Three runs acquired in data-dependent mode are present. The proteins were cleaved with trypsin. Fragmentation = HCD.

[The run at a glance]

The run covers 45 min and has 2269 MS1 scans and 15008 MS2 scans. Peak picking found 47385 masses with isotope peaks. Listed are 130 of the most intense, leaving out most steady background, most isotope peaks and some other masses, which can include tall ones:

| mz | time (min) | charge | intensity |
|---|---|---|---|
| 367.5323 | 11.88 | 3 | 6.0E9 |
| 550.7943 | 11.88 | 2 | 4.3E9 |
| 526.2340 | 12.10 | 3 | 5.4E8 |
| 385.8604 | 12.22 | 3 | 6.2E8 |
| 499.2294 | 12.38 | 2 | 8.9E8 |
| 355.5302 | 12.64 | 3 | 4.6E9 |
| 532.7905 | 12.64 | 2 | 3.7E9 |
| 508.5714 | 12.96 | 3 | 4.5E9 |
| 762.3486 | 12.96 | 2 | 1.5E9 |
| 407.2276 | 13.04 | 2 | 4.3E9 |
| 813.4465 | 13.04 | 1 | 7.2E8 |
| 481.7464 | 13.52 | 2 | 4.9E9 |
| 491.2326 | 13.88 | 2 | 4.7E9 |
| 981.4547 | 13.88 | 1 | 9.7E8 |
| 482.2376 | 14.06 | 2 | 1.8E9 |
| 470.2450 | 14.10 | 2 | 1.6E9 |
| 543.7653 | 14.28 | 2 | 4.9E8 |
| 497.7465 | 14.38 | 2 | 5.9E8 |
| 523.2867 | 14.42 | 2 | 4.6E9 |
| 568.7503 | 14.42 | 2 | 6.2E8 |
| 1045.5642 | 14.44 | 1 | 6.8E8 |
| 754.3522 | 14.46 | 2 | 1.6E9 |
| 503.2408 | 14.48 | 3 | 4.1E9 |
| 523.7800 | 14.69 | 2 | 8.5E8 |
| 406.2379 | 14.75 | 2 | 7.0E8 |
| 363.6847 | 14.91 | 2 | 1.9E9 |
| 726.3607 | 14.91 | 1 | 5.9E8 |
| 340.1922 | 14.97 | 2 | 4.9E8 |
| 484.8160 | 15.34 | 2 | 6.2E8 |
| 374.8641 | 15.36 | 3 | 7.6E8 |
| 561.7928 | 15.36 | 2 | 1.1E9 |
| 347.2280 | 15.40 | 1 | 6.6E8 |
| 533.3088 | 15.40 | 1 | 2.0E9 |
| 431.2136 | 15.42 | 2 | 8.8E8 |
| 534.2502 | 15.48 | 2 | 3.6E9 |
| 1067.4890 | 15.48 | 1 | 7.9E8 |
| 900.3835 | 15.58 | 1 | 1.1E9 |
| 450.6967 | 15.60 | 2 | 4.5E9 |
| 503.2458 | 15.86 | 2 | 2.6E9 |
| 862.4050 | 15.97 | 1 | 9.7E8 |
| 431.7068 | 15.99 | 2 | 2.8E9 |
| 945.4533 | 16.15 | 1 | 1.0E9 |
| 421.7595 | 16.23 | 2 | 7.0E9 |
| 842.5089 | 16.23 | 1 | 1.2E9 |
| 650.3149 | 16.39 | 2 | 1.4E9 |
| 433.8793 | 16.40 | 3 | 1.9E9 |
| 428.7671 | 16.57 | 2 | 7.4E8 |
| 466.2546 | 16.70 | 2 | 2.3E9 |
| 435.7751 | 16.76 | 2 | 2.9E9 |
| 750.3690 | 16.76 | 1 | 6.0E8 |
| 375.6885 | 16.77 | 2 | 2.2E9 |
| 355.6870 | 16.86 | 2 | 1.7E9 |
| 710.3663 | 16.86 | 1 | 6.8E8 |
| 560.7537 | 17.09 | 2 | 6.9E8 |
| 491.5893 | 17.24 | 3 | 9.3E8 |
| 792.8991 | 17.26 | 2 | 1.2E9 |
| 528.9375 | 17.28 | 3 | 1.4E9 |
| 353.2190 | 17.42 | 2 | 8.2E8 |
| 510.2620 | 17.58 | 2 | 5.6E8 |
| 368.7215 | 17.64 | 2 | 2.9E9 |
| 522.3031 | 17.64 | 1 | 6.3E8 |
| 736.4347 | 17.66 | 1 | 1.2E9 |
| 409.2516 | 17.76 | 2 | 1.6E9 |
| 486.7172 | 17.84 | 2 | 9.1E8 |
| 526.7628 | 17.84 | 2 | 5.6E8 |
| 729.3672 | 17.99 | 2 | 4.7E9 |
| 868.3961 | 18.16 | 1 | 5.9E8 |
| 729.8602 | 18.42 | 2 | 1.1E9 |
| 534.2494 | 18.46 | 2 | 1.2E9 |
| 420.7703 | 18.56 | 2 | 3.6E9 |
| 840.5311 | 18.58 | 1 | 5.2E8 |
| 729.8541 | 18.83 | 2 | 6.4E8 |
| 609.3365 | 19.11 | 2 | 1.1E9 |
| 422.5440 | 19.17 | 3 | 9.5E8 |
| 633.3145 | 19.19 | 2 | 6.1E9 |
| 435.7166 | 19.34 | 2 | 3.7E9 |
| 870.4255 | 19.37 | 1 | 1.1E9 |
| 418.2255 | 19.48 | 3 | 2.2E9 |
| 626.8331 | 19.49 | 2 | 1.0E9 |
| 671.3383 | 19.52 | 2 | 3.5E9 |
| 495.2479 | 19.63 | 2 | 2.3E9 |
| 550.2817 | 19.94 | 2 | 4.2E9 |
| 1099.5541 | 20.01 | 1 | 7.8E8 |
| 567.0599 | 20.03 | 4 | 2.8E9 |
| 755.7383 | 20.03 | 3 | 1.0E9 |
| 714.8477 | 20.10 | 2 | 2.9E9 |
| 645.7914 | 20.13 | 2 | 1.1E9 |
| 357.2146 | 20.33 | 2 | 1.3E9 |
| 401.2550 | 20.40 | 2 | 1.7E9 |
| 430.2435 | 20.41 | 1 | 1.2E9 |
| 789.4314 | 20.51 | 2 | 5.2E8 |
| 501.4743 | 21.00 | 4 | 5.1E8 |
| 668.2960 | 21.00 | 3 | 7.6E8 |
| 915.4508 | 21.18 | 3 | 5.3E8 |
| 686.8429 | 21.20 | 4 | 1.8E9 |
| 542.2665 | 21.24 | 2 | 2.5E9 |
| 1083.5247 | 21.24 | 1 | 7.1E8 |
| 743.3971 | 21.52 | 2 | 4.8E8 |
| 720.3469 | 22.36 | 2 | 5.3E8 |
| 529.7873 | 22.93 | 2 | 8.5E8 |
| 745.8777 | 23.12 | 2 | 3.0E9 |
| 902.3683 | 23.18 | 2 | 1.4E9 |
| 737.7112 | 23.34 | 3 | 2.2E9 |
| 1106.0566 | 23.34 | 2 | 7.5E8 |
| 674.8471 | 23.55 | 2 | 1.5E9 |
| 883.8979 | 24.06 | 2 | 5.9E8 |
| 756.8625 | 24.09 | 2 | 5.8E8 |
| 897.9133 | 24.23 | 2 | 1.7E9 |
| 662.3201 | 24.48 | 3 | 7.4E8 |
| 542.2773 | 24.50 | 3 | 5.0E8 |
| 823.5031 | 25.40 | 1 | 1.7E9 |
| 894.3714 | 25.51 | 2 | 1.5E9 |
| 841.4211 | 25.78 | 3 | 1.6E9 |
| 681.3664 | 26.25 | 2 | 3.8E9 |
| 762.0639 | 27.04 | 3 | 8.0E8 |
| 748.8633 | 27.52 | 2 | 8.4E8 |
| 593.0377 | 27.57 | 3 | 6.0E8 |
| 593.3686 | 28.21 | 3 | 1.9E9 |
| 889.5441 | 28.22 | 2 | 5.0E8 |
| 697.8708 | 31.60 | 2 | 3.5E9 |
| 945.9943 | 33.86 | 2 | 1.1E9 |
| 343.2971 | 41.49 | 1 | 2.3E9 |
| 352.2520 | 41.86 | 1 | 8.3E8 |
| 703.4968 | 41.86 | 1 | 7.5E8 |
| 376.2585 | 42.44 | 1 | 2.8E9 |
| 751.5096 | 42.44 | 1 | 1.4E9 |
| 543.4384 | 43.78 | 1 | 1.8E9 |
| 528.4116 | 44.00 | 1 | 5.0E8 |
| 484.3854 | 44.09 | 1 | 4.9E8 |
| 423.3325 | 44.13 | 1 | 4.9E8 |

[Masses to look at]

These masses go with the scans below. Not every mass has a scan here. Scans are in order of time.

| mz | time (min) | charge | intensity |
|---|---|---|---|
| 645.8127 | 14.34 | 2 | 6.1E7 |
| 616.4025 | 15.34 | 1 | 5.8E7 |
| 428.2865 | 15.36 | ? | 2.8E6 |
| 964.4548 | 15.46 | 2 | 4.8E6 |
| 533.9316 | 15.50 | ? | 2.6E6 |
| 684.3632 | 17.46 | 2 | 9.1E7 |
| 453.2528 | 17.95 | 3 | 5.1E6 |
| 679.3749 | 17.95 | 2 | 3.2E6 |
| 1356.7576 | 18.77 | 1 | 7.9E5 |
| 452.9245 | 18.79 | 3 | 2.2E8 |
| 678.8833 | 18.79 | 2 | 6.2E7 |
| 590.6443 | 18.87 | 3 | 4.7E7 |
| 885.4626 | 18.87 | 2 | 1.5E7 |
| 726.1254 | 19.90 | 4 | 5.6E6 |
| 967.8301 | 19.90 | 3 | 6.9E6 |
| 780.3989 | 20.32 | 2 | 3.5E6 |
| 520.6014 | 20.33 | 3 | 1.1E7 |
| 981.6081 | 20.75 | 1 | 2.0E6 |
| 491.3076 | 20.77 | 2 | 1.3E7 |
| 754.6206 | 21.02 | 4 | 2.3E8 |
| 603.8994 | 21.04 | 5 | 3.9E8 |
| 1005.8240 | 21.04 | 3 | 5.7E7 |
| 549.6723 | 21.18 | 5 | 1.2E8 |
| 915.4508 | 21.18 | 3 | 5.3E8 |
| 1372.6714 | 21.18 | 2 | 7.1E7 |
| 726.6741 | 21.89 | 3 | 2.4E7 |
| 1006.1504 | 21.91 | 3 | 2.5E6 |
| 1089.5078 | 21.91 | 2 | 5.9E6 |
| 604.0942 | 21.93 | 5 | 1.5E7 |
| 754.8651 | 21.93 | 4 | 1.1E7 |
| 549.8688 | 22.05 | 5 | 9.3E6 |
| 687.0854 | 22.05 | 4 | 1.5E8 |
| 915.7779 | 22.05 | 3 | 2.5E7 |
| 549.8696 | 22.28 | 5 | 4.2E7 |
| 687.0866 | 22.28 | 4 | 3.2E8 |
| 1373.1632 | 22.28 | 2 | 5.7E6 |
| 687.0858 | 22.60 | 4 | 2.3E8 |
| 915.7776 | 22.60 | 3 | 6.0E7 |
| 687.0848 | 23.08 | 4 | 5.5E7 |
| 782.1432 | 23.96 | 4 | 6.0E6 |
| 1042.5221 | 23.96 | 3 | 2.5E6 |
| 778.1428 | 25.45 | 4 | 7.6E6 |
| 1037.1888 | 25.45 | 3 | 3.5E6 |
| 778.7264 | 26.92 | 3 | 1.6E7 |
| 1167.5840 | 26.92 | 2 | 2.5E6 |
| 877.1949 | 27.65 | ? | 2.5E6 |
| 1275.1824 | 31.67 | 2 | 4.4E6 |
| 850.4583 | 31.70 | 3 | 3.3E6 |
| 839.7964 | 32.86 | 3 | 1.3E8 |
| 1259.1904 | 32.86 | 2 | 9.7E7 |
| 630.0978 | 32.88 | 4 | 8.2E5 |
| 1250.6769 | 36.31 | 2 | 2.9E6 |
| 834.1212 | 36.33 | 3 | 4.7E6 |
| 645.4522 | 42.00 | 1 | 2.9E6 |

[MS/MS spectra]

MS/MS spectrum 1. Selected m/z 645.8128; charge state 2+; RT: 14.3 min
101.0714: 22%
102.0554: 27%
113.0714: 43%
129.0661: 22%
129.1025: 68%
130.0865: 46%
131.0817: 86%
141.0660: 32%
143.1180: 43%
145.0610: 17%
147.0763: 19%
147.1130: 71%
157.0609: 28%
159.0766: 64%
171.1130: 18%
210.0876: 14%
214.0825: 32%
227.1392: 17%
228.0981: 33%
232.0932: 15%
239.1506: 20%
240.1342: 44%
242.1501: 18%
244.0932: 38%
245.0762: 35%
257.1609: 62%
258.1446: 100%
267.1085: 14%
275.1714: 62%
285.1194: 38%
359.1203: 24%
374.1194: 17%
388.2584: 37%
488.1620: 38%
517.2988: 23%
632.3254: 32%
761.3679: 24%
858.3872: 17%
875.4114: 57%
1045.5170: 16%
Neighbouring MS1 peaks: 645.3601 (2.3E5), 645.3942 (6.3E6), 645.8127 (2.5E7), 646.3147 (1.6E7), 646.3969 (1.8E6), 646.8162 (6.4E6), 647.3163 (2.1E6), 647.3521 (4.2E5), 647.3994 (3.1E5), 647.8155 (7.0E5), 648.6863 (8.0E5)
Sequence: ASSGLNEDEIQK (confidence 99%)
Peak labels: Imm-Q (101.0714), Imm-E (102.0554), y1-H2O (129.1025), y1-NH3 (130.0865), a2 (131.0817), b2-H2O (141.0660), internal GL-CO (143.1180), internal SG (145.0610), y1 (147.1130), b2 (159.0766), internal GL (171.1130), internal SSG-H2O (214.0825), b3-H2O (228.0981), internal SSG (232.0932), internal IQ (242.1501), internal NE (244.0932), internal ED (245.0762), y2-H2O (257.1609), y2-NH3 (258.1446), y2 (275.1714), b4-H2O (285.1194), internal NED (359.1203), internal EDE (374.1194), y3 (388.2584), internal NEDE (488.1620), y4 (517.2988), y5 (632.3254), y6 (761.3679), y7-NH3 (858.3872), y7 (875.4114), y9 (1045.5170)

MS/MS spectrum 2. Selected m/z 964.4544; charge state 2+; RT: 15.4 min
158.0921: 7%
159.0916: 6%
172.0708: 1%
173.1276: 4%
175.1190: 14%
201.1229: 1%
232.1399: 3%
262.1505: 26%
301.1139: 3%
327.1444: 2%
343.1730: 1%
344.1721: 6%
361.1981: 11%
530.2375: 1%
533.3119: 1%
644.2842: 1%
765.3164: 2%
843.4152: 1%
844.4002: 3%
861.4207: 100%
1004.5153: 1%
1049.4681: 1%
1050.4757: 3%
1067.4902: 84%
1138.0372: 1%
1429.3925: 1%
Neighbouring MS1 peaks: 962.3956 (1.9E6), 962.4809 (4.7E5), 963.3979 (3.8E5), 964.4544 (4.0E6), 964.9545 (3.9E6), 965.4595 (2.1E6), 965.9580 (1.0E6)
Sequence: RDFADWYLEQLNSDR (confidence 35%); or other (confidence 65%)
Peak labels: y1-NH3 (158.0921), Imm-W (159.0916), y1 (175.1190), y7 (861.4207), b8-H2O (1049.4681), b8-NH3 (1050.4757), b8 (1067.4902)

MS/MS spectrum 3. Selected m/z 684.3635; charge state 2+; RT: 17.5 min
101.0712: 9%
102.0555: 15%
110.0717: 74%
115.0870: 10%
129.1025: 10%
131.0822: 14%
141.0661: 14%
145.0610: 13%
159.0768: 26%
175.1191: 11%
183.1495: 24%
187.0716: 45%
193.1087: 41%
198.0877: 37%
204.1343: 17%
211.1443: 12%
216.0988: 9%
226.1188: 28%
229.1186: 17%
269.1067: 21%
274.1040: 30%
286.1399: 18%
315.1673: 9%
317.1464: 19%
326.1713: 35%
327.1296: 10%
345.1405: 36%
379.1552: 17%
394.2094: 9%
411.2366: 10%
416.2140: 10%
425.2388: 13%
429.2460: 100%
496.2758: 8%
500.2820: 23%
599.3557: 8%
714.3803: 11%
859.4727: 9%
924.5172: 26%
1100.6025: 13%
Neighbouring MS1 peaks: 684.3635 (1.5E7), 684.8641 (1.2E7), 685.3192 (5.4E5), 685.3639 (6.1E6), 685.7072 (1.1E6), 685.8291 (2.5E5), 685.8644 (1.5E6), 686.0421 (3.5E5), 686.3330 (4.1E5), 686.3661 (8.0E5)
Sequence: ASGEVPLDVAPQGK (confidence 99%)
Peak labels: Imm-Q (101.0712), Imm-E (102.0555), y1-H2O (129.1025), a2 (131.0822), b2-H2O (141.0661), b2 (159.0768), b3-H2O (198.0877), y2 (204.1343), b3 (216.0988), internal SGE (274.1040), internal GEV (286.1399), y3-NH3 (315.1673), a4 (317.1464), internal EVP (326.1713), b4-H2O (327.1296), b4 (345.1405), y4-H2O (411.2366), internal VPLD (425.2388), y4 (429.2460), internal PLDVA (496.2758), y5 (500.2820), y6 (599.3557), y7 (714.3803), y9 (924.5172)

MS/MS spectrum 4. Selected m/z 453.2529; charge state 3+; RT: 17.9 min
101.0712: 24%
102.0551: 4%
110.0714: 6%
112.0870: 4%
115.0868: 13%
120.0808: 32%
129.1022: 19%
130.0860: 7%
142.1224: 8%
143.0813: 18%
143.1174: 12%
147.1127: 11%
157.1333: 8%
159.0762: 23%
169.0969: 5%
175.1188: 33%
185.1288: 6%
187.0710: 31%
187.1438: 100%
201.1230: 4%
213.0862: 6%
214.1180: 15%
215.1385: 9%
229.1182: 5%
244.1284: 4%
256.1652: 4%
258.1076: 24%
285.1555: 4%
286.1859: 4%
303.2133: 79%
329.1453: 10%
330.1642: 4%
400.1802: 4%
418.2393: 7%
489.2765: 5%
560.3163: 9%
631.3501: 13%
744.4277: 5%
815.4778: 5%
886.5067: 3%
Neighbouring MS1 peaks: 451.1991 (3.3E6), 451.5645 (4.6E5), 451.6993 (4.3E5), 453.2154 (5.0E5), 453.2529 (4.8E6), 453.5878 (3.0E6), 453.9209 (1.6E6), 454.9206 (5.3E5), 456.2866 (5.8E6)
Sequence: TLDAAAALAAAN(+0.98)KR (confidence 99%)
Peak labels: Imm-R-NH3 (112.0870), internal AA-CO (115.0868), internal AA (143.0813), internal AL-CO (157.1333), internal DA-CO (159.0762), y1 (175.1188), internal AL (185.1288), internal DA (187.0710), a2 (187.1438), internal LD-CO (201.1230), internal AAA (214.1180), b2 (215.1385), internal LD (229.1182), internal N(+0.98)K (244.1284), internal AAL (256.1652), internal DAA (258.1076), internal AAAA (285.1555), y2-NH3 (286.1859), y2 (303.2133), internal DAAA (329.1453), b3 (330.1642), y3 (418.2393), y4 (489.2765), y5 (560.3163), y6 (631.3501), y7 (744.4277), y8 (815.4778), y9 (886.5067)

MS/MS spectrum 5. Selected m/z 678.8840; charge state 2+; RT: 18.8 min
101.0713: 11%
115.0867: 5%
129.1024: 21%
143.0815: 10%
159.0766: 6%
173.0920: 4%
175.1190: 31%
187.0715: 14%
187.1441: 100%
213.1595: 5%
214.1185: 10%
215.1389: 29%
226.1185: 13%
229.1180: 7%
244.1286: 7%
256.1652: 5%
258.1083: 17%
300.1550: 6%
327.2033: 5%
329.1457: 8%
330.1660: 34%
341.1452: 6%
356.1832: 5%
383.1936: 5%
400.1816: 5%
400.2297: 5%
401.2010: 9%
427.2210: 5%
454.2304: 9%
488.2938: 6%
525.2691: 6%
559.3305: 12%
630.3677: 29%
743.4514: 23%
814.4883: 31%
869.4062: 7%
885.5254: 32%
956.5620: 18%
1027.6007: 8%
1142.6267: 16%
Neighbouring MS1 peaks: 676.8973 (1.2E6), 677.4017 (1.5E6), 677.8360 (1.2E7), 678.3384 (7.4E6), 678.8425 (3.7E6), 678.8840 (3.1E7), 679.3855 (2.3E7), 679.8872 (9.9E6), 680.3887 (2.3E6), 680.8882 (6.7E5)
Compared with scan 4, this peptide measures about 0.98 Da lighter. Shared peaks include scan 4's b2, b3 and y1. Shifted by that mass: scan 4's y4 to 488.2938, y5 to 559.3305, y6 to 630.3677, y7 to 743.4514, y8 to 814.4883.
Sequence: TLDAAAALAAANKR (confidence 99%)
Peak labels: internal AA-CO (115.0867), internal AA (143.0815), internal DA-CO (159.0766), y1 (175.1190), internal DA (187.0715), a2 (187.1441), internal AAA (214.1185), b2 (215.1389), internal LD (229.1180), internal AAL (256.1652), internal DAA (258.1083), internal LDA (300.1550), internal AAAL (327.2033), internal DAAA (329.1457), b3 (330.1660), b4-H2O (383.1936), y3-NH3 (400.2297), b4 (401.2010), b5-H2O (454.2304), y4 (488.2938), b6-H2O (525.2691), y5 (559.3305), y6 (630.3677), y7 (743.4514), y8 (814.4883), y9 (885.5254), y10 (956.5620), y11 (1027.6007), y12 (1142.6267)

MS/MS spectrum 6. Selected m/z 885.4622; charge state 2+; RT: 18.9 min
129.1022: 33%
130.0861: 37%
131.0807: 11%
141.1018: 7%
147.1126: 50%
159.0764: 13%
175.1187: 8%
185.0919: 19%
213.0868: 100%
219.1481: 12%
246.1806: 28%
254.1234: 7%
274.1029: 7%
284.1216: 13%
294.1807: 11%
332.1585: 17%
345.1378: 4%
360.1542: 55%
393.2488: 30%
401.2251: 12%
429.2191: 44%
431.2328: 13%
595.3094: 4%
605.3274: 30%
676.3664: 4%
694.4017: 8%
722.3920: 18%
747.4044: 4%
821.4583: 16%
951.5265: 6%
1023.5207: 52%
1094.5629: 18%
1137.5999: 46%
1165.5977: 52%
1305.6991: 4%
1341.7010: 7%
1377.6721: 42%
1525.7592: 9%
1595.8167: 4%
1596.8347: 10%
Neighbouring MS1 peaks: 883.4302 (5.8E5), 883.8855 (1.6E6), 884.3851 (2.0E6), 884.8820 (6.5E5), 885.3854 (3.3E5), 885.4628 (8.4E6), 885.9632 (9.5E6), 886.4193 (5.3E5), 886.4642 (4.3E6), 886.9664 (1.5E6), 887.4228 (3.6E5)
Sequence: SANRPPVVSDAAPDFVK (confidence 99%)
Peak labels: y1-H2O (129.1022), y1-NH3 (130.0861), a2 (131.0807), y1 (147.1126), b2 (159.0764), internal PD-CO (185.0919), internal PD (213.0868), y2 (246.1806), internal SDA (274.1029), internal APD (284.1216), internal PPV (294.1807), internal SDAA (345.1378), internal PDF (360.1542), y3 (393.2488), a4 (401.2251), b4 (429.2191), internal PPVVSD (595.3094), y5 (605.3274), y6 (676.3664), a7 (694.4017), b7 (722.3920), y7 (747.4044), b8 (821.4583), b10 (1023.5207), b11 (1094.5629), a12 (1137.5999), b12 (1165.5977), y13 (1341.7010), b14 (1377.6721)

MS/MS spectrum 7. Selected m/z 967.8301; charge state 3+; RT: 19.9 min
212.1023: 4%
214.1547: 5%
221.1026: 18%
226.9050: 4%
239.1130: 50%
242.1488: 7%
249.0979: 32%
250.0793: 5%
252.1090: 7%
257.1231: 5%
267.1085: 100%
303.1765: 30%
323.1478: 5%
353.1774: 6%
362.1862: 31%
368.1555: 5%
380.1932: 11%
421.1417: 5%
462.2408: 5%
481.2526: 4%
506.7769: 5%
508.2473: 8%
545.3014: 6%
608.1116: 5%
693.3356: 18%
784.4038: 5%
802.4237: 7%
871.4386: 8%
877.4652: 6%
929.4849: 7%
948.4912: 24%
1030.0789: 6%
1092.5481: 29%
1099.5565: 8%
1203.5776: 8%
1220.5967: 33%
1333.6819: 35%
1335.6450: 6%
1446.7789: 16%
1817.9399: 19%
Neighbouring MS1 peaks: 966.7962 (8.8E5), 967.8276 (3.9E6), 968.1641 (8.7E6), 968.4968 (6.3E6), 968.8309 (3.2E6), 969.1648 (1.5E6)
Sequence: HELQGQIAAHNQQIIQYQQQIEQR (confidence 99%)
Peak labels: internal LQ-CO (214.1547), a2 (239.1130), internal LQ (242.1488), b2-H2O (249.0979), internal HN (252.1090), internal QQ (257.1231), b2 (267.1085), y2 (303.1765), internal AHN (323.1478), b3-H2O (362.1862), b3 (380.1932), b4 (508.2473), y4 (545.3014), b6 (693.3356), y6-NH3 (784.4038), b8 (877.4652), y7 (929.4849), b9 (948.4912), y8 (1092.5481), y9-NH3 (1203.5776), y9 (1220.5967), y10 (1333.6819), y11 (1446.7789)

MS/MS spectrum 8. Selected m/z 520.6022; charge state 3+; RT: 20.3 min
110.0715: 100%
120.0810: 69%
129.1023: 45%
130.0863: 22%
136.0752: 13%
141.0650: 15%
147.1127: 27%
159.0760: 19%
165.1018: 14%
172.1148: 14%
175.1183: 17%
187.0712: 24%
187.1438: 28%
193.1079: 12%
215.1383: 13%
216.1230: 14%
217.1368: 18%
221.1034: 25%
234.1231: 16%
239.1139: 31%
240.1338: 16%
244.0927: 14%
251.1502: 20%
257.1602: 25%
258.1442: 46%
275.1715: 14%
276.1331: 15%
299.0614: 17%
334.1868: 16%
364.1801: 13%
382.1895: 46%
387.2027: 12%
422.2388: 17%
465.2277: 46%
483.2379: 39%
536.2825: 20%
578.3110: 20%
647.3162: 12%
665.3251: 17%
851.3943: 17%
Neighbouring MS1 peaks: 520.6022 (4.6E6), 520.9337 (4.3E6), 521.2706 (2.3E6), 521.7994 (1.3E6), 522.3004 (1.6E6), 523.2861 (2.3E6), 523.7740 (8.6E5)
Sequence: MIHTLLGEENFQK (confidence 99%)
Peak labels: Imm-H (110.0715), Imm-F (120.0810), y1-H2O (129.1023), y1-NH3 (130.0863), y1 (147.1127), internal GE-CO (159.0760), internal GE (187.0712), internal TL-CO (187.1438), internal TL (215.1383), a2 (217.1368), internal HT-H2O (221.1034), internal HT (239.1139), internal EN (244.0927), internal IH (251.1502), y2-H2O (257.1602), y2-NH3 (258.1442), y2 (275.1715), internal FQ (276.1331), b3-H2O (364.1801), b3 (382.1895), y3 (422.2388), b4-H2O (465.2277), b4 (483.2379), y4 (536.2825), b5-H2O (578.3110), y5-H2O (647.3162), y5 (665.3251), y7 (851.3943)

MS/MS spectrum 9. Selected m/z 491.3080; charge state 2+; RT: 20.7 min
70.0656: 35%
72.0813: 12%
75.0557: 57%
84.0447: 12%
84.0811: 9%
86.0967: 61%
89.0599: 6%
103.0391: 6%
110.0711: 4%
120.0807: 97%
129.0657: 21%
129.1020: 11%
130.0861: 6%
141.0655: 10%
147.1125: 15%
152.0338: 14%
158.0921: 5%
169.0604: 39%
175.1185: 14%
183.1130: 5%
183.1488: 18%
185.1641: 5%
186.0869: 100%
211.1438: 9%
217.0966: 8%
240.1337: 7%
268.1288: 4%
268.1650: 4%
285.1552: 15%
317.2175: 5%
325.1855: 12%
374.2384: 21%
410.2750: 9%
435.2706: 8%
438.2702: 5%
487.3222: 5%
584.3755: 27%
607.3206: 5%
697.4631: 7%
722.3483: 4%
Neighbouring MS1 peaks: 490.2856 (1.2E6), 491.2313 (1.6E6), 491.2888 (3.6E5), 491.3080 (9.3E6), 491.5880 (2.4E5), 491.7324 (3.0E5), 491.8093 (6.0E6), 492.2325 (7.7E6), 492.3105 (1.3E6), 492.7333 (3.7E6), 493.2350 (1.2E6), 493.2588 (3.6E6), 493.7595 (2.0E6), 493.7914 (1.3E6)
Sequence: GQVLPIGGLK (confidence 99%)
Peak labels: Imm-P (70.0656), Imm-V (72.0813), Imm-Q-NH3 (84.0447), Imm-K-NH3 (84.0811), Imm-L/I (86.0967), y1-H2O (129.1020), y1-NH3 (130.0861), y1 (147.1125), a2 (158.0921), b2-NH3 (169.0604), internal LP-CO (183.1488), b2 (186.0869), internal LP (211.1438), b3-NH3 (268.1288), internal PIG (268.1650), b3 (285.1552), y3 (317.2175), internal PIGG (325.1855), y4 (374.2384), internal QVLP (438.2702), y5 (487.3222), y6 (584.3755), y7 (697.4631)

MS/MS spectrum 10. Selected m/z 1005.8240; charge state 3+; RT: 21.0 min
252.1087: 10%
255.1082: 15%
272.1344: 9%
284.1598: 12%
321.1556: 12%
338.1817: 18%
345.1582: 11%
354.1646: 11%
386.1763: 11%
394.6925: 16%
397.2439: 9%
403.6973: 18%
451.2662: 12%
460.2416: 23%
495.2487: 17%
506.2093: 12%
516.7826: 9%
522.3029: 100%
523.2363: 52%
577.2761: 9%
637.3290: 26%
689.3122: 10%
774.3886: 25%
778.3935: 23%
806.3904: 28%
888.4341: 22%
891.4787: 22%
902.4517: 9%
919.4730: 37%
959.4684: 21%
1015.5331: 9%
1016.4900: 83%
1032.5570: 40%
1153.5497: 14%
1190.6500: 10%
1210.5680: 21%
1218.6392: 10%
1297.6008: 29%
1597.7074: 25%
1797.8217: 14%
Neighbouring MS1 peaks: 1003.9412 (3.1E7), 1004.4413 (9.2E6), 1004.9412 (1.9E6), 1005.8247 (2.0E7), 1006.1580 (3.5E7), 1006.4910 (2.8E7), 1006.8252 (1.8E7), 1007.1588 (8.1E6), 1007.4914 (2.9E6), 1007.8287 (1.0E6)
Sequence: DRNHPSVIIWSLGNESGHGANHDALYR (confidence 99%)
Peak labels: internal NH (252.1087), b2-NH3 (255.1082), b2 (272.1344), internal PSV (284.1598), y2-NH3 (321.1556), y2 (338.1817), b6-H2O^2 (345.1582), b6^2 (354.1646), b3 (386.1763), b7-H2O^2 (394.6925), internal PSVI (397.2439), b7^2 (403.6973), y3 (451.2662), b8^2 (460.2416), b4-NH3 (506.2093), b9^2 (516.7826), y4 (522.3029), b4 (523.2363), y10^2 (577.2761), y5 (637.3290), b6-H2O (689.3122), y6 (774.3886), a7 (778.3935), b7 (806.3904), y7 (888.4341), a8 (891.4787), b8-NH3 (902.4517), b8 (919.4730), y8 (959.4684), b9-NH3 (1015.5331), y9 (1016.4900), b9 (1032.5570), y10 (1153.5497), y11 (1210.5680), b10 (1218.6392), y12 (1297.6008), y15 (1597.7074), y17 (1797.8217)

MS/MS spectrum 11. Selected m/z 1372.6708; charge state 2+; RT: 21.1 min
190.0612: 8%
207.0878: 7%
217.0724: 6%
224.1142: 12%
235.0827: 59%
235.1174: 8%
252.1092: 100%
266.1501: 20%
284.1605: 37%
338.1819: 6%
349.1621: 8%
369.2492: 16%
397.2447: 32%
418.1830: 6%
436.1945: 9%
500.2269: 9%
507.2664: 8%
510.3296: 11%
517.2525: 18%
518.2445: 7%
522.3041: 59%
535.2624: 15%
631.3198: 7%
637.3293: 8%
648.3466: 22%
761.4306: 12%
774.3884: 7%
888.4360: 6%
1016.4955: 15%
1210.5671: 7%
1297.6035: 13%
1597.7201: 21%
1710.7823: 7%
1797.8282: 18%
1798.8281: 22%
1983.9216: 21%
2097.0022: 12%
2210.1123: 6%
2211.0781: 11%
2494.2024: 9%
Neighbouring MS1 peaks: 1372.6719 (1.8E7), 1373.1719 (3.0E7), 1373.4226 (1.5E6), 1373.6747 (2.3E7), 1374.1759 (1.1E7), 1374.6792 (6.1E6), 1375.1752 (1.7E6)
Against scan 10, the neutral mass is about 271.12 Da lighter. Shared peaks include scan 10's y5, y6, y7, y9, y11, y12, y15 and y17. Moved by the same mass: that scan's b4 to 252.1092 (b2 here), b7 to 535.2624 (b5 here), b8 to 648.3466 (b6 here), b9 to 761.4306 (b7 here).
Sequence: NHPSVIIWSLGNESGHGANHDALYR (confidence 99%)
Peak labels: a2 (224.1142), b2-NH3 (235.0827), internal HP (235.1174), b2 (252.1092), internal PSV-H2O (266.1501), internal PSV (284.1605), y2 (338.1819), b3 (349.1621), internal PSVI (397.2447), b4-H2O (418.1830), b4 (436.1945), a5 (507.2664), internal PSVII (510.3296), b5-H2O (517.2525), y4 (522.3041), b5 (535.2624), b6-NH3 (631.3198), y5 (637.3293), b6 (648.3466), b7 (761.4306), y6 (774.3884), y7 (888.4360), y9 (1016.4955), y11 (1210.5671), y12 (1297.6035), y15 (1597.7201), y16 (1710.7823), y17 (1797.8282), y17+i (1798.8281), y18 (1983.9216), y19 (2097.0022)

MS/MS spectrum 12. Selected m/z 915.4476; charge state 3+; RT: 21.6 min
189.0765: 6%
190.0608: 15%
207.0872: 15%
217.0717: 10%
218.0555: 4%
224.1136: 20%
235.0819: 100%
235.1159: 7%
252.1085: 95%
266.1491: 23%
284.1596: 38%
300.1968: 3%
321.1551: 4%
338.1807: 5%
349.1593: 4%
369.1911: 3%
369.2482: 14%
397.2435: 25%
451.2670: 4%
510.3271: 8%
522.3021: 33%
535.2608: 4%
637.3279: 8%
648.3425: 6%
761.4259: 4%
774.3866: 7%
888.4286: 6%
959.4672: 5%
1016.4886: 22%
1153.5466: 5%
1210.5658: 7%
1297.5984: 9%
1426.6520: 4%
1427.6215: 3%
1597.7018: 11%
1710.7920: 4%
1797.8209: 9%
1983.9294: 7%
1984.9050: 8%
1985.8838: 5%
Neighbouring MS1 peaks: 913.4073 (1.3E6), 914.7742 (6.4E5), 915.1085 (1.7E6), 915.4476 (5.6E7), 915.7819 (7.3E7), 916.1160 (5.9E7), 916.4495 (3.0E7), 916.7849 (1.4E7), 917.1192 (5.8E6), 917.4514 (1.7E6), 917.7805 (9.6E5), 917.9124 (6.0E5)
The same neutral mass as scan 11, in a different charge state and at about the same time. The peaks in common include that scan's y6, y7, y9, y11, y12, y15, y16 and y17.
Sequence: NHPSVIIWSLGNESGHGANHDALYR (confidence 99%)
Peak labels: a2 (224.1136), b2-NH3 (235.0819), internal HP (235.1159), b2 (252.1085), internal PSV-H2O (266.1491), internal PSV (284.1596), y2-NH3 (321.1551), y2 (338.1807), b3 (349.1593), internal PSVI (397.2435), y3 (451.2670), internal PSVII (510.3271), y4 (522.3021), b5 (535.2608), y5 (637.3279), b6 (648.3425), b7 (761.4259), y6 (774.3866), y7 (888.4286), y8 (959.4672), y9 (1016.4886), y10 (1153.5466), y11 (1210.5658), y12 (1297.5984), y13 (1426.6520), y15 (1597.7018), y16 (1710.7920), y17 (1797.8209)

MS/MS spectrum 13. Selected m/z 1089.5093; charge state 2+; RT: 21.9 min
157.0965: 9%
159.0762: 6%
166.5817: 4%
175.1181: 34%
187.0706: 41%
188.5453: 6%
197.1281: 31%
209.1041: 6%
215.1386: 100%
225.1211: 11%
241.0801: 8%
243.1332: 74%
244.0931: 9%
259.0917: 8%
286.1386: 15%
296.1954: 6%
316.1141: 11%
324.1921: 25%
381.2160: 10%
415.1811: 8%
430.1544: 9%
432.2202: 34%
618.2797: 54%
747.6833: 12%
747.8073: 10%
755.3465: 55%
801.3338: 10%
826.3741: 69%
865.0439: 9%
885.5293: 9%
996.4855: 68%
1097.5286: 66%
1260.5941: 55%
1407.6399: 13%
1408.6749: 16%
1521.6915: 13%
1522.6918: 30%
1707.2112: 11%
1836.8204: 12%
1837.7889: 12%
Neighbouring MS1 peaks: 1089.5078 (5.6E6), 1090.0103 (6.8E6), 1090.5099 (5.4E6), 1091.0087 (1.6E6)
Sequence: ELVGEENFYTGIAHGEQER (confidence 99%)
Peak labels: internal VG (157.0965), internal TG (159.0762), y1 (175.1181), internal GE (187.0706), internal AH (209.1041), a2 (215.1386), b2-H2O (225.1211), internal EE-H2O (241.0801), b2 (243.1332), internal EN (244.0931), internal EE (259.0917), internal VGE (286.1386), internal GEE (316.1141), b3-H2O (324.1921), b4-H2O (381.2160), internal VGEE (415.1811), internal GEEN (430.1544), y3 (432.2202), y5 (618.2797), y6 (755.3465), y7 (826.3741), y9 (996.4855), y10 (1097.5286), y11 (1260.5941), y12 (1407.6399), y13 (1521.6915), y16 (1836.8204)

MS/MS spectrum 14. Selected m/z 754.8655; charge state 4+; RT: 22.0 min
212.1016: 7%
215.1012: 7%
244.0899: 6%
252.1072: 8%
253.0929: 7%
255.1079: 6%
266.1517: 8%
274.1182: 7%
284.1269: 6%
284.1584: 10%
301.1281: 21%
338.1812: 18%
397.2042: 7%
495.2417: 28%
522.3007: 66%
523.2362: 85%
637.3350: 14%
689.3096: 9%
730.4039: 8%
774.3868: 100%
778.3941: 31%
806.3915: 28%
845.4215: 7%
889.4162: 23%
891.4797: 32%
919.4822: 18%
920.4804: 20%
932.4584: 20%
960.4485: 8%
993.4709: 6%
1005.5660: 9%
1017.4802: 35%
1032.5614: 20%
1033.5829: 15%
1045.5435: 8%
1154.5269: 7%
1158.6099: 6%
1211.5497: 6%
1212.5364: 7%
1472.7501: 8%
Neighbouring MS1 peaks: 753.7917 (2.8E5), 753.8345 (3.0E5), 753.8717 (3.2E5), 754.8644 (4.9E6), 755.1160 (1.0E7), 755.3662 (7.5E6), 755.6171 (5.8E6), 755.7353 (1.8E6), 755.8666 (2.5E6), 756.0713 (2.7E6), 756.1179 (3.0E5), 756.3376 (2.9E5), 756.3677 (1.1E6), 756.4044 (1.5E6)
Compared with scan 10, the neutral mass is about 0.98 Da heavier. Shared peaks include scan 10's b4, b7, b8, b9, y2, y4, y5 and y6. Moved by the same mass: that scan's y7 to 889.4162, y8 to 960.4485, y9 to 1017.4802, y10 to 1154.5269, y11 to 1211.5497.
Sequence: DRNHPSVIIWSLGNESGHGAN(+0.98)HDALYR (confidence 99%)
Peak labels: internal NH (252.1072), internal N(+0.98)H (253.0929), b2-NH3 (255.1079), internal PSV-H2O (266.1517), internal WS (274.1182), internal PSV (284.1584), y2 (338.1812), a4 (495.2417), y4 (522.3007), b4 (523.2362), y5 (637.3350), b6-H2O (689.3096), y6 (774.3868), a7 (778.3941), b7 (806.3915), y7 (889.4162), a8 (891.4797), b8 (919.4822), b8+i (920.4804), y8 (960.4485), y9 (1017.4802), b9 (1032.5614), y10 (1154.5269), y11 (1211.5497)

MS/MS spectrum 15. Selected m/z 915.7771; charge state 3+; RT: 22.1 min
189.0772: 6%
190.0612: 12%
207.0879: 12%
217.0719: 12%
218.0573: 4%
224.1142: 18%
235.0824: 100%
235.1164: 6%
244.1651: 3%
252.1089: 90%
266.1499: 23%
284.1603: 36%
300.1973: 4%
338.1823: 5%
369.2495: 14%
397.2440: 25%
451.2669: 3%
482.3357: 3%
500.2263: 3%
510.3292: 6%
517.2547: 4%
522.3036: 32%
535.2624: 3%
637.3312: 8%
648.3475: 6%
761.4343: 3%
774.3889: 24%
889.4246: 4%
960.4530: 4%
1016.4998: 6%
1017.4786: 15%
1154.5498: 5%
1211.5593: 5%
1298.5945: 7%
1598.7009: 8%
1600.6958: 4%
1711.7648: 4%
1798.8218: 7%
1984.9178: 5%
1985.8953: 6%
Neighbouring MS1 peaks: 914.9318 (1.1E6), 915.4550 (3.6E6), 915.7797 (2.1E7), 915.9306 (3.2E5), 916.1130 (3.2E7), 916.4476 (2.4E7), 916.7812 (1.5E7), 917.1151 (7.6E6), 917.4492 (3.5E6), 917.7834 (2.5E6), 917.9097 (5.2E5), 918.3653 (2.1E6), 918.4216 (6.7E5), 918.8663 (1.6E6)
Compared with scan 11, this peptide measures about 0.98 Da heavier. Shared peaks include that scan's b2, b5, b6, b7, y2, y4, y5 and y6. Moved by the same mass: that scan's y7 to 889.4246, y9 to 1017.4786, y11 to 1211.5593, y12 to 1298.5945, y15 to 1598.7009.
Sequence: NHPSVIIWSLGNESGHGAN(+0.98)HDALYR (confidence 99%)
Peak labels: a2 (224.1142), b2-NH3 (235.0824), b2 (252.1089), internal PSV-H2O (266.1499), internal PSV (284.1603), y2 (338.1823), internal PSVI (397.2440), y3 (451.2669), internal PSVII (510.3292), b5-H2O (517.2547), y4 (522.3036), b5 (535.2624), y5 (637.3312), b6 (648.3475), b7 (761.4343), y6 (774.3889), y7 (889.4246), y8 (960.4530), y9 (1017.4786), y10 (1154.5498), y11 (1211.5593), y12 (1298.5945), y15 (1598.7009), y16 (1711.7648), y17 (1798.8218), y18 (1984.9178)

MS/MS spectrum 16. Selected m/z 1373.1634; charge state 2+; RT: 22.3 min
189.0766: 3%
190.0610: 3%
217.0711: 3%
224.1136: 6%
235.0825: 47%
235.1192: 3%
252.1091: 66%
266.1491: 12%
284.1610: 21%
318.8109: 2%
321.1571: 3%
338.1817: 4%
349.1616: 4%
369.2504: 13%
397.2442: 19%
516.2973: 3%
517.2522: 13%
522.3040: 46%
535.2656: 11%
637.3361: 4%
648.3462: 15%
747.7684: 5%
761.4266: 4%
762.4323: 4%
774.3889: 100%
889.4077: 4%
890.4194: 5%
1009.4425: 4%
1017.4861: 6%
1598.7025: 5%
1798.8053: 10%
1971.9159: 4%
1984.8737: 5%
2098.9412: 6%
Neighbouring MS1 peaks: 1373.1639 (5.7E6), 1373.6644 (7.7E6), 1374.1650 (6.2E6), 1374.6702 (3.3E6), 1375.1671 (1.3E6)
The same neutral mass as scan 15, at another charge and at about the same time. The peaks in common include scan 15's y2, y4, y5, y6, y7, y9, y15 and y17.
Sequence: NHPSVIIWSLGNESGHGAN(+0.98)HDALYR (confidence 99%)
Peak labels: a2 (224.1136), b2-NH3 (235.0825), internal HP (235.1192), b2 (252.1091), internal PSV-H2O (266.1491), internal PSV (284.1610), y2-NH3 (321.1571), y2 (338.1817), b3 (349.1616), internal PSVI (397.2442), b5-H2O (517.2522), y4 (522.3040), b5 (535.2656), y5 (637.3361), b6 (648.3462), b7 (761.4266), y6 (774.3889), y7 (889.4077), y9 (1017.4861), y15 (1598.7025), y17 (1798.8053), b19 (1971.9159), y18 (1984.8737)

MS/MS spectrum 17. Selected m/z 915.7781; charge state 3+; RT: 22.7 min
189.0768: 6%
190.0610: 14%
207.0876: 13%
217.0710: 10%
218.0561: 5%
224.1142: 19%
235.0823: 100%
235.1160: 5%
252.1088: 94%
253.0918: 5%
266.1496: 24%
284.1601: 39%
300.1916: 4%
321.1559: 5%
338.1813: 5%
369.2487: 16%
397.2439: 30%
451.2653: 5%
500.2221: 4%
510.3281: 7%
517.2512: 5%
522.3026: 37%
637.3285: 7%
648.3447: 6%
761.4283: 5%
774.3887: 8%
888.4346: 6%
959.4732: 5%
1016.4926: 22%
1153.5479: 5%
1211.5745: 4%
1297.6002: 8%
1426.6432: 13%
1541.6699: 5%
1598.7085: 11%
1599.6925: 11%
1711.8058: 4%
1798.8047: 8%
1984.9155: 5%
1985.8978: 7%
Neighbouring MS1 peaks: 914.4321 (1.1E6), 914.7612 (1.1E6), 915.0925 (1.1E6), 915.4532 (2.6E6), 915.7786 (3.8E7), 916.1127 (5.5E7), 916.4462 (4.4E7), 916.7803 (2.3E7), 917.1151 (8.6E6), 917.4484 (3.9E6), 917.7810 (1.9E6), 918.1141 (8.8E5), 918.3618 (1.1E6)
The same neutral mass as scan 16, in a different charge state and at about the same time. A modification may sit on another residue here, which would move the fragments between the two sites. Recurring here: that scan's b2, b6, b7, y2, y4, y5, y6 and y17.
Sequence: NHPSVIIWSLGN(+0.98)ESGHGANHDALYR (confidence 98%)
Peak labels: a2 (224.1142), b2-NH3 (235.0823), b2 (252.1088), internal HD (253.0918), internal PSV-H2O (266.1496), internal PSV (284.1601), internal SVI (300.1916), y2-NH3 (321.1559), y2 (338.1813), internal PSVI (397.2439), y3 (451.2653), internal PSVII (510.3281), b5-H2O (517.2512), y4 (522.3026), y5 (637.3285), b6 (648.3447), b7 (761.4283), y6 (774.3887), y7 (888.4346), y8 (959.4732), y9 (1016.4926), y10 (1153.5479), y12 (1297.6002), y13 (1426.6432), y14 (1541.6699), y17 (1798.8047)

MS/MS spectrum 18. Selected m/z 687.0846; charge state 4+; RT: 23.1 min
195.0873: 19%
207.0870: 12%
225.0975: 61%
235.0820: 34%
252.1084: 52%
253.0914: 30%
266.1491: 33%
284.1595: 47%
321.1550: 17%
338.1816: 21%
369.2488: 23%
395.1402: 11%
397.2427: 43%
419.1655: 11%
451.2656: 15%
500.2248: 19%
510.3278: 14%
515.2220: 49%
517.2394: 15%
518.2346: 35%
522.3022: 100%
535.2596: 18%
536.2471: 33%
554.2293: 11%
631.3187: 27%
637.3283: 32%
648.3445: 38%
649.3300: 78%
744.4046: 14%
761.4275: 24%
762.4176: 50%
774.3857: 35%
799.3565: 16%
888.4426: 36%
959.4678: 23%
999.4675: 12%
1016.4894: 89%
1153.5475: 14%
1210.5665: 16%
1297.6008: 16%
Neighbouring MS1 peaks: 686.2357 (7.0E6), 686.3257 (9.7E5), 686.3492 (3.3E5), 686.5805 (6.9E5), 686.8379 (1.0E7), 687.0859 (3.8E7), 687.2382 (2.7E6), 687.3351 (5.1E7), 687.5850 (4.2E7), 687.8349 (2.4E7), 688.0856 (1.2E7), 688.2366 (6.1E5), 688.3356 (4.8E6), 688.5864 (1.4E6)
Sequence: N(+0.98)HPSVIIWSLGNESGHGANHDALYR (confidence 40%); or NHPSVIIWSLGNESGHGANHDALYR picked at isotope +1 (confidence 25%); or other (confidence 35%)
Deamidation and a 13C precursor both add about 1 Da.
Peak labels under the best match: internal GH (195.0873), a2 (225.0975), b2-H2O (235.0820), internal NH (252.1084), b2 (253.0914), internal PSV-H2O (266.1491), internal PSV (284.1595), y2-NH3 (321.1550), y2 (338.1816), internal PSVI (397.2427), b4-H2O (419.1655), y3 (451.2656), internal PSVII (510.3278), b5-H2O (518.2346), y4 (522.3022), b5 (536.2471), b6-H2O (631.3187), y5 (637.3283), b6 (649.3300), b7-H2O (744.4046), b7 (762.4176), y6 (774.3857), y15^2 (799.3565), y8 (959.4678), y9-NH3 (999.4675), y9 (1016.4894), y10 (1153.5475), y11 (1210.5665), y12 (1297.6008)

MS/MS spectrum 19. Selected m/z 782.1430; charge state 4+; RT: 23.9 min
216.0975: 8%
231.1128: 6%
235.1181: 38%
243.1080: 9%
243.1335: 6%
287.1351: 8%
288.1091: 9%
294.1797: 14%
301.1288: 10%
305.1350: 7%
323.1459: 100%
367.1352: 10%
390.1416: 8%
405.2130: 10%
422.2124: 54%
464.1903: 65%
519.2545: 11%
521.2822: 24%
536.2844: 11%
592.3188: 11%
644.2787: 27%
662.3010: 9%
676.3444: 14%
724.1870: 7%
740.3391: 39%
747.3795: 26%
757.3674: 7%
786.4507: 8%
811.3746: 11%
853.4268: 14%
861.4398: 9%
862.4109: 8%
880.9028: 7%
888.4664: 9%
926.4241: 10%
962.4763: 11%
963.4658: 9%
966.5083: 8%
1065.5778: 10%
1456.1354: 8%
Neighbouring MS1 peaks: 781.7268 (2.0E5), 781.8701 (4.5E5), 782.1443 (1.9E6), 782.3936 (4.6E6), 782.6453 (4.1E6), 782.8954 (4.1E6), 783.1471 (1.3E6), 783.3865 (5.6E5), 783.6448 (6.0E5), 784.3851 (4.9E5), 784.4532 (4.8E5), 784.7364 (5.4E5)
Sequence: GHQVVASSSLVPHNDPTLLFTNAGM(+15.99)NQFK (confidence 90%)
Peak labels: internal TN (216.0975), internal PH (235.1181), internal NQ (243.1080), internal TNA (287.1351), y2 (294.1797), b3-H2O (305.1350), b3 (323.1459), internal HND (367.1352), internal M(+15.99)NQ (390.1416), y3-NH3 (405.2130), b4 (422.2124), internal PHND (464.1903), y4-NH3 (519.2545), b5 (521.2822), y4 (536.2844), b6 (592.3188), y6-CH4SO (676.3444), y6 (740.3391), y7-CH4SO (747.3795), y7 (811.3746), b9 (853.4268), b10 (966.5083), b11 (1065.5778)

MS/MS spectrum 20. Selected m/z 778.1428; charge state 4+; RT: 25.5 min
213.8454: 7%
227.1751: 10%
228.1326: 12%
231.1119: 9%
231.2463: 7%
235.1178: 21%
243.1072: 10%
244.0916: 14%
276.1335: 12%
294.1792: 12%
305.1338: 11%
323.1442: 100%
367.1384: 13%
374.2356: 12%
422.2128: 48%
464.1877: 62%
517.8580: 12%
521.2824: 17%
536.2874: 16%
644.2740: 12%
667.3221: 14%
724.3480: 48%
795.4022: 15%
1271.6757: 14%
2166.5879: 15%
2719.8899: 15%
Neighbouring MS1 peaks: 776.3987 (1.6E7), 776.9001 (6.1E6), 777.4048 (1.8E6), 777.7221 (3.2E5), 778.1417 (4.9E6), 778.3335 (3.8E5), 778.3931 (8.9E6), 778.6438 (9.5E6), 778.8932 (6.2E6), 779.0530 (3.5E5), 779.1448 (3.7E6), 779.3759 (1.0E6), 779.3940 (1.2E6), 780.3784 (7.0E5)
Compared with scan 19, this peptide measures about 16.00 Da lighter. Recurring here: that scan's b3, b4, b5, y2 and y4. Shifted by that mass: that scan's y6 to 724.3480.
Sequence: GHQVVASSSLVPHNDPTLLFTNAGMNQFK (confidence 90%)
Peak labels: internal LL (227.1751), internal QV (228.1326), internal PH (235.1178), internal NQ (243.1072), internal QF (276.1335), y2 (294.1792), b3-H2O (305.1338), b3 (323.1442), internal HND (367.1384), b4 (422.2128), internal PHND (464.1877), b5 (521.2824), y4 (536.2874), y5 (667.3221), y6 (724.3480)

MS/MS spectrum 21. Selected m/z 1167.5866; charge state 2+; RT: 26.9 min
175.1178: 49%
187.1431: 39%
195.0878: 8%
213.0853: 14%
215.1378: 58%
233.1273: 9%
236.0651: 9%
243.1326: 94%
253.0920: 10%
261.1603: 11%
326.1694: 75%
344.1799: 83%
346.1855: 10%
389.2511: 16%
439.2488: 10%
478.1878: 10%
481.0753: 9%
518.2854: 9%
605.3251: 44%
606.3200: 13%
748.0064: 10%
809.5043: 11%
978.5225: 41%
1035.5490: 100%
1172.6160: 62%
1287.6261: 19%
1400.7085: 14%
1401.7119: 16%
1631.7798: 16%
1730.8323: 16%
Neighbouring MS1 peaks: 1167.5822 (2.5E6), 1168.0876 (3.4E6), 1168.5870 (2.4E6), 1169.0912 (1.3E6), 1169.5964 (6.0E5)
Sequence: IETLFTNDLDHGPYISETLR (confidence 99%)
Peak labels: y1 (175.1178), internal HG (195.0878), a2 (215.1378), b2 (243.1326), internal DH (253.0920), internal LF (261.1603), b3-H2O (326.1694), b3 (344.1799), y3 (389.2511), b4-H2O (439.2488), internal FTND (478.1878), y4 (518.2854), y5 (605.3251), y8 (978.5225), y9 (1035.5490), y10 (1172.6160), y11 (1287.6261), y12 (1400.7085), y12+i (1401.7119), y15 (1730.8323)

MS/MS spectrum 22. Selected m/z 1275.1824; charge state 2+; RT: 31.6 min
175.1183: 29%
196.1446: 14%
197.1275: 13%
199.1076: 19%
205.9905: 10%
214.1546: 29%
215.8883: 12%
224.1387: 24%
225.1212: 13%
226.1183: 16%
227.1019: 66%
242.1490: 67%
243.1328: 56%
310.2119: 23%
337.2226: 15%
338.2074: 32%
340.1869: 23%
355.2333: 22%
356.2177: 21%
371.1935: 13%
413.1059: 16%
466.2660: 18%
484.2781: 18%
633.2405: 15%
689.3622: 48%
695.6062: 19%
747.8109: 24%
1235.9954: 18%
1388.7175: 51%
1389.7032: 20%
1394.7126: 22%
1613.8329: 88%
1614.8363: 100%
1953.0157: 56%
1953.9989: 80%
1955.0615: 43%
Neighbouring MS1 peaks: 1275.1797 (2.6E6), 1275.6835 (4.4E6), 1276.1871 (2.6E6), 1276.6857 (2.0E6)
Sequence: QLIELPELPQPESAGQLW(+31.99)LTVR (confidence 35%); or other (confidence 65%)
Peak labels: y1 (175.1183), internal PE-CO (199.1076), a2 (214.1546), b2-H2O (224.1387), b2-NH3 (225.1212), internal PQ (226.1183), internal PE (227.1019), b2 (242.1490), internal IE (243.1328), b3-H2O (337.2226), b3-NH3 (338.2074), internal ELP (340.1869), b3 (355.2333), internal LIE (356.2177), b4-H2O (466.2660), b4 (484.2781), y5-NH3 (689.3622), y12 (1388.7175), y14 (1613.8329), y14+i (1614.8363), y17 (1953.0157)

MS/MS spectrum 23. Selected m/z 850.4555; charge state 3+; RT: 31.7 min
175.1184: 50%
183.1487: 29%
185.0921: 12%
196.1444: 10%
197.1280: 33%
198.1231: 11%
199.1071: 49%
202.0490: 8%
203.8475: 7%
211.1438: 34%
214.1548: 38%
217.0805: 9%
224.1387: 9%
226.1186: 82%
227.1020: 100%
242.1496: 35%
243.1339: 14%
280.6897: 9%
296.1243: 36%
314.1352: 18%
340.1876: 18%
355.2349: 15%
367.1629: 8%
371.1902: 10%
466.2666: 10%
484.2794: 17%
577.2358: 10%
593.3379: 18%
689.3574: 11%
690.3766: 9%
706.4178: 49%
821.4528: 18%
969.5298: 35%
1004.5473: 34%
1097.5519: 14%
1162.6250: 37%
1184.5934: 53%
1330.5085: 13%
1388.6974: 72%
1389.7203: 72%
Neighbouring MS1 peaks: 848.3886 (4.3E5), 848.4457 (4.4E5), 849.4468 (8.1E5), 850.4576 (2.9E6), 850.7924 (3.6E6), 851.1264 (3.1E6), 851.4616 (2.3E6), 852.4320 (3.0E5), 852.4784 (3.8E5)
Sequence: QLIELPELPQPESAGQLW(+31.99)LTVR (confidence 35%); or other (confidence 65%)
Peak labels: y1 (175.1184), a2 (214.1548), b2-H2O (224.1387), b2 (242.1496), internal PES-H2O (296.1243), internal PES (314.1352), internal ELP (340.1876), b3 (355.2349), b4-H2O (466.2666), b4 (484.2794), y5-NH3 (689.3574), y8 (1004.5473), y10 (1162.6250), y12 (1388.6974)

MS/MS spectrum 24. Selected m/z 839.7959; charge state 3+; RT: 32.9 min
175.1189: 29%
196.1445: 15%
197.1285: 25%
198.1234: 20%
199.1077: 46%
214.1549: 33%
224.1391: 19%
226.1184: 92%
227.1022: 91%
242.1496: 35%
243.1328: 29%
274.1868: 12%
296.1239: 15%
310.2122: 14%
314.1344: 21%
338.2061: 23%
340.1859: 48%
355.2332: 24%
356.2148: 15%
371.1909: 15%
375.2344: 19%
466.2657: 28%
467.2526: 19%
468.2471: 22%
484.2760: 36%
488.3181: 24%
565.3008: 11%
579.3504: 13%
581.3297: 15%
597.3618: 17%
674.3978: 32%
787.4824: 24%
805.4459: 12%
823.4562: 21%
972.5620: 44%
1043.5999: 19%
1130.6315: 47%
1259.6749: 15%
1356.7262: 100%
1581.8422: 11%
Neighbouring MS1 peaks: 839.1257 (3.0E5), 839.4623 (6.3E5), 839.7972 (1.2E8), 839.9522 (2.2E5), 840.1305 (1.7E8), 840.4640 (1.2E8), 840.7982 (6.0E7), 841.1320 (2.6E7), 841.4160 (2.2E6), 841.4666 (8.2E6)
Sequence: QLIELPELPQPESAGQLWLTVR (confidence 99%)
Peak labels: y1 (175.1189), internal PQ-CO (198.1234), internal PE-CO (199.1077), a2 (214.1549), b2-H2O (224.1391), internal PQ (226.1184), internal PE (227.1022), b2 (242.1496), internal IE (243.1328), y2 (274.1868), internal PES-H2O (296.1239), internal PES (314.1344), b3-NH3 (338.2061), internal ELP (340.1859), b3 (355.2332), internal LIE (356.2148), y3 (375.2344), b4-H2O (466.2657), b4-NH3 (467.2526), internal ELPQ (468.2471), b4 (484.2760), y4 (488.3181), internal PELPQ (565.3008), b5-H2O (579.3504), b5 (597.3618), y5 (674.3978), y6 (787.4824), b7-H2O (805.4459), b7 (823.4562), y8 (972.5620), y9 (1043.5999), y10 (1130.6315), y11 (1259.6749), y12 (1356.7262), y14 (1581.8422)

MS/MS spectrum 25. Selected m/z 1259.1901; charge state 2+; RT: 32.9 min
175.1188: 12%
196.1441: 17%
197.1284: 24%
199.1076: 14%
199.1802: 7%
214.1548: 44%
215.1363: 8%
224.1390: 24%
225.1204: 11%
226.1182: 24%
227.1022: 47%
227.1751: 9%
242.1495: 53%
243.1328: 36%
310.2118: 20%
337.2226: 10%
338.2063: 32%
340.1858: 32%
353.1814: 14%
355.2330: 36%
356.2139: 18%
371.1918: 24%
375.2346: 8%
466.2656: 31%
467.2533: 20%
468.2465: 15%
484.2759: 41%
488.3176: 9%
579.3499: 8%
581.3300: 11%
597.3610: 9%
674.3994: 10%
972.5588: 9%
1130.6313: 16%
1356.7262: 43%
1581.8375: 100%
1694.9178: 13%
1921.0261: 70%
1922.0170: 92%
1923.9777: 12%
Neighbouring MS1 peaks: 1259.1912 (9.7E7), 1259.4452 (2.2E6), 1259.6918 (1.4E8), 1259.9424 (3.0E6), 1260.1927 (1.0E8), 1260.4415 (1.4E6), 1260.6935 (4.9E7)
Same neutral mass as scan 24, at another charge and at about the same time. Shared peaks include that scan's y1, y3, y4, y5, y8, y10, y12 and y14.
Sequence: QLIELPELPQPESAGQLWLTVR (confidence 99%)
Peak labels: y1 (175.1188), internal PE-CO (199.1076), internal LI-CO (199.1802), a2 (214.1548), b2-H2O (224.1390), b2-NH3 (225.1204), internal PQ (226.1182), internal PE (227.1022), internal LI (227.1751), b2 (242.1495), internal IE (243.1328), b3-H2O (337.2226), b3-NH3 (338.2063), internal ELP (340.1858), b3 (355.2330), y3 (375.2346), b4-H2O (466.2656), b4-NH3 (467.2533), internal ELPQ (468.2465), b4 (484.2759), y4 (488.3176), b5-H2O (579.3499), b5 (597.3610), y5 (674.3994), y8 (972.5588), y10 (1130.6313), y12 (1356.7262), y14 (1581.8375), y15 (1694.9178), y17 (1921.0261), y17+i (1922.0170)

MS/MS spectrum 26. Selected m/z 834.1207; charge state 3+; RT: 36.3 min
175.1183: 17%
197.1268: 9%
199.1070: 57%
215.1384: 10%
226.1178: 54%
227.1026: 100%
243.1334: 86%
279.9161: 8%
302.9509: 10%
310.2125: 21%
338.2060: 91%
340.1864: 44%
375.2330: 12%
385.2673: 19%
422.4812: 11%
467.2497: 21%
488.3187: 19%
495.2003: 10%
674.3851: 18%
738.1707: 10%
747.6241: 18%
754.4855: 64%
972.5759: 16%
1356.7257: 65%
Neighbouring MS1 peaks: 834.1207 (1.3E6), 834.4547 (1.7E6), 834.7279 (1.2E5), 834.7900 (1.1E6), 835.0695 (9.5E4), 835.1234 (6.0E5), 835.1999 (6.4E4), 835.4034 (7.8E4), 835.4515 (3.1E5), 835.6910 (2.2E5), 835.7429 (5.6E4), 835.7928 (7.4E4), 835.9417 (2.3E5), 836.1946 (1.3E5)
Compared with scan 25, this peptide measures about 17.03 Da lighter. Recurring here: that scan's y1, y3, y4 and y12. Moved by the same mass: that scan's b3 to 338.2060, b4 to 467.2497.
Sequence: (-17.03)-QLIELPELPQPESAGQLWLTVR (confidence 90%)
Peak labels: y1 (175.1183), a2 (197.1268), a3 (310.2125), b3 (338.2060), internal ELP (340.1864), y3 (375.2330), b4 (467.2497), y4 (488.3187), y12 (1356.7257)

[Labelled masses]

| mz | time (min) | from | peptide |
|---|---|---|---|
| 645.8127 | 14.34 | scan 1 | ASSGLNEDEIQK |
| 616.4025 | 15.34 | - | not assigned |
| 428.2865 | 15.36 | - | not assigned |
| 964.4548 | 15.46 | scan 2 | RDFADWYLEQLNSDR (only a guess) |
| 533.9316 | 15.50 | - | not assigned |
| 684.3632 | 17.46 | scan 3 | ASGEVPLDVAPQGK |
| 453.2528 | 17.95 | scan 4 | TLDAAAALAAAN(+0.98)KR |
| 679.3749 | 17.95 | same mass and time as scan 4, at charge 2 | TLDAAAALAAAN(+0.98)KR |
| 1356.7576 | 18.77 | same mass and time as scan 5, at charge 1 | TLDAAAALAAANKR |
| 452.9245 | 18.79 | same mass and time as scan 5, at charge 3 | TLDAAAALAAANKR |
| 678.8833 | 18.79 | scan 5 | TLDAAAALAAANKR |
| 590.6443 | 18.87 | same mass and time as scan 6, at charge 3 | SANRPPVVSDAAPDFVK |
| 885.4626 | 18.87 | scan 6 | SANRPPVVSDAAPDFVK |
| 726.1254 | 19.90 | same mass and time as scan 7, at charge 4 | HELQGQIAAHNQQIIQYQQQIEQR |
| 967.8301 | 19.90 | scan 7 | HELQGQIAAHNQQIIQYQQQIEQR |
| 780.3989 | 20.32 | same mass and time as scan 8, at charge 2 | MIHTLLGEENFQK |
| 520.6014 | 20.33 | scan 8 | MIHTLLGEENFQK |
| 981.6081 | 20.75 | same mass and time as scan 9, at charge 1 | GQVLPIGGLK |
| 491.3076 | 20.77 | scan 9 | GQVLPIGGLK |
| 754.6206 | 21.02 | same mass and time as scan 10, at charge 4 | DRNHPSVIIWSLGNESGHGANHDALYR |
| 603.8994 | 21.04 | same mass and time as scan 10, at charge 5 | DRNHPSVIIWSLGNESGHGANHDALYR |
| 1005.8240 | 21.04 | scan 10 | DRNHPSVIIWSLGNESGHGANHDALYR |
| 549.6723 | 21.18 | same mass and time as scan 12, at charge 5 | NHPSVIIWSLGNESGHGANHDALYR |
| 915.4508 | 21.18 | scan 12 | NHPSVIIWSLGNESGHGANHDALYR |
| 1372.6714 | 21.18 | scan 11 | NHPSVIIWSLGNESGHGANHDALYR |
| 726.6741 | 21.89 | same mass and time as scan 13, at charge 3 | ELVGEENFYTGIAHGEQER |
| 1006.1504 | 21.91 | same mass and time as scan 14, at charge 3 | DRNHPSVIIWSLGNESGHGAN(+0.98)HDALYR |
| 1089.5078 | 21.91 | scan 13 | ELVGEENFYTGIAHGEQER |
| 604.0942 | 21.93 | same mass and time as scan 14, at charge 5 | DRNHPSVIIWSLGNESGHGAN(+0.98)HDALYR |
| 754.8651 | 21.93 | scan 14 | DRNHPSVIIWSLGNESGHGAN(+0.98)HDALYR |
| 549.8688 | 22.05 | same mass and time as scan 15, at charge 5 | NHPSVIIWSLGNESGHGAN(+0.98)HDALYR |
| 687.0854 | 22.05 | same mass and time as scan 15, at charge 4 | NHPSVIIWSLGNESGHGAN(+0.98)HDALYR |
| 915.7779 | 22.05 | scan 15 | NHPSVIIWSLGNESGHGAN(+0.98)HDALYR |
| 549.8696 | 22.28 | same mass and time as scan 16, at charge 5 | NHPSVIIWSLGNESGHGAN(+0.98)HDALYR |
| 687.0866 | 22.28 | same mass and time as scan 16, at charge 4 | NHPSVIIWSLGNESGHGAN(+0.98)HDALYR |
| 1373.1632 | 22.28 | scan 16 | NHPSVIIWSLGNESGHGAN(+0.98)HDALYR |
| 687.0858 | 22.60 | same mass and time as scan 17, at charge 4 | NHPSVIIWSLGN(+0.98)ESGHGANHDALYR |
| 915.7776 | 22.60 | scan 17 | NHPSVIIWSLGN(+0.98)ESGHGANHDALYR |
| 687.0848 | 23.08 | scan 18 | N(+0.98)HPSVIIWSLGNESGHGANHDALYR (only a guess) |
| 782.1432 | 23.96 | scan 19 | GHQVVASSSLVPHNDPTLLFTNAGM(+15.99)NQFK |
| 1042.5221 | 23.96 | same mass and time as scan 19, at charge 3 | GHQVVASSSLVPHNDPTLLFTNAGM(+15.99)NQFK |
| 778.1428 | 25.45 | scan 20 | GHQVVASSSLVPHNDPTLLFTNAGMNQFK |
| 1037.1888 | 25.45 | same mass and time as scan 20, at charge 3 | GHQVVASSSLVPHNDPTLLFTNAGMNQFK |
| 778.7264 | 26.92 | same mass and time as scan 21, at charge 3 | IETLFTNDLDHGPYISETLR |
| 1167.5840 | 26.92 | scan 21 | IETLFTNDLDHGPYISETLR |
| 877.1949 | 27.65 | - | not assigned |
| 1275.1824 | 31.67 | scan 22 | QLIELPELPQPESAGQLW(+31.99)LTVR (only a guess) |
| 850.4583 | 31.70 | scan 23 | QLIELPELPQPESAGQLW(+31.99)LTVR (only a guess) |
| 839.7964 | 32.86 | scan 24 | QLIELPELPQPESAGQLWLTVR |
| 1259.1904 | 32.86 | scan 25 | QLIELPELPQPESAGQLWLTVR |
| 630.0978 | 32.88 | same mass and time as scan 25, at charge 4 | QLIELPELPQPESAGQLWLTVR |
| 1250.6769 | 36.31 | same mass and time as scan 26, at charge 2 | (-17.03)-QLIELPELPQPESAGQLWLTVR |
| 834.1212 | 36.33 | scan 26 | (-17.03)-QLIELPELPQPESAGQLWLTVR |
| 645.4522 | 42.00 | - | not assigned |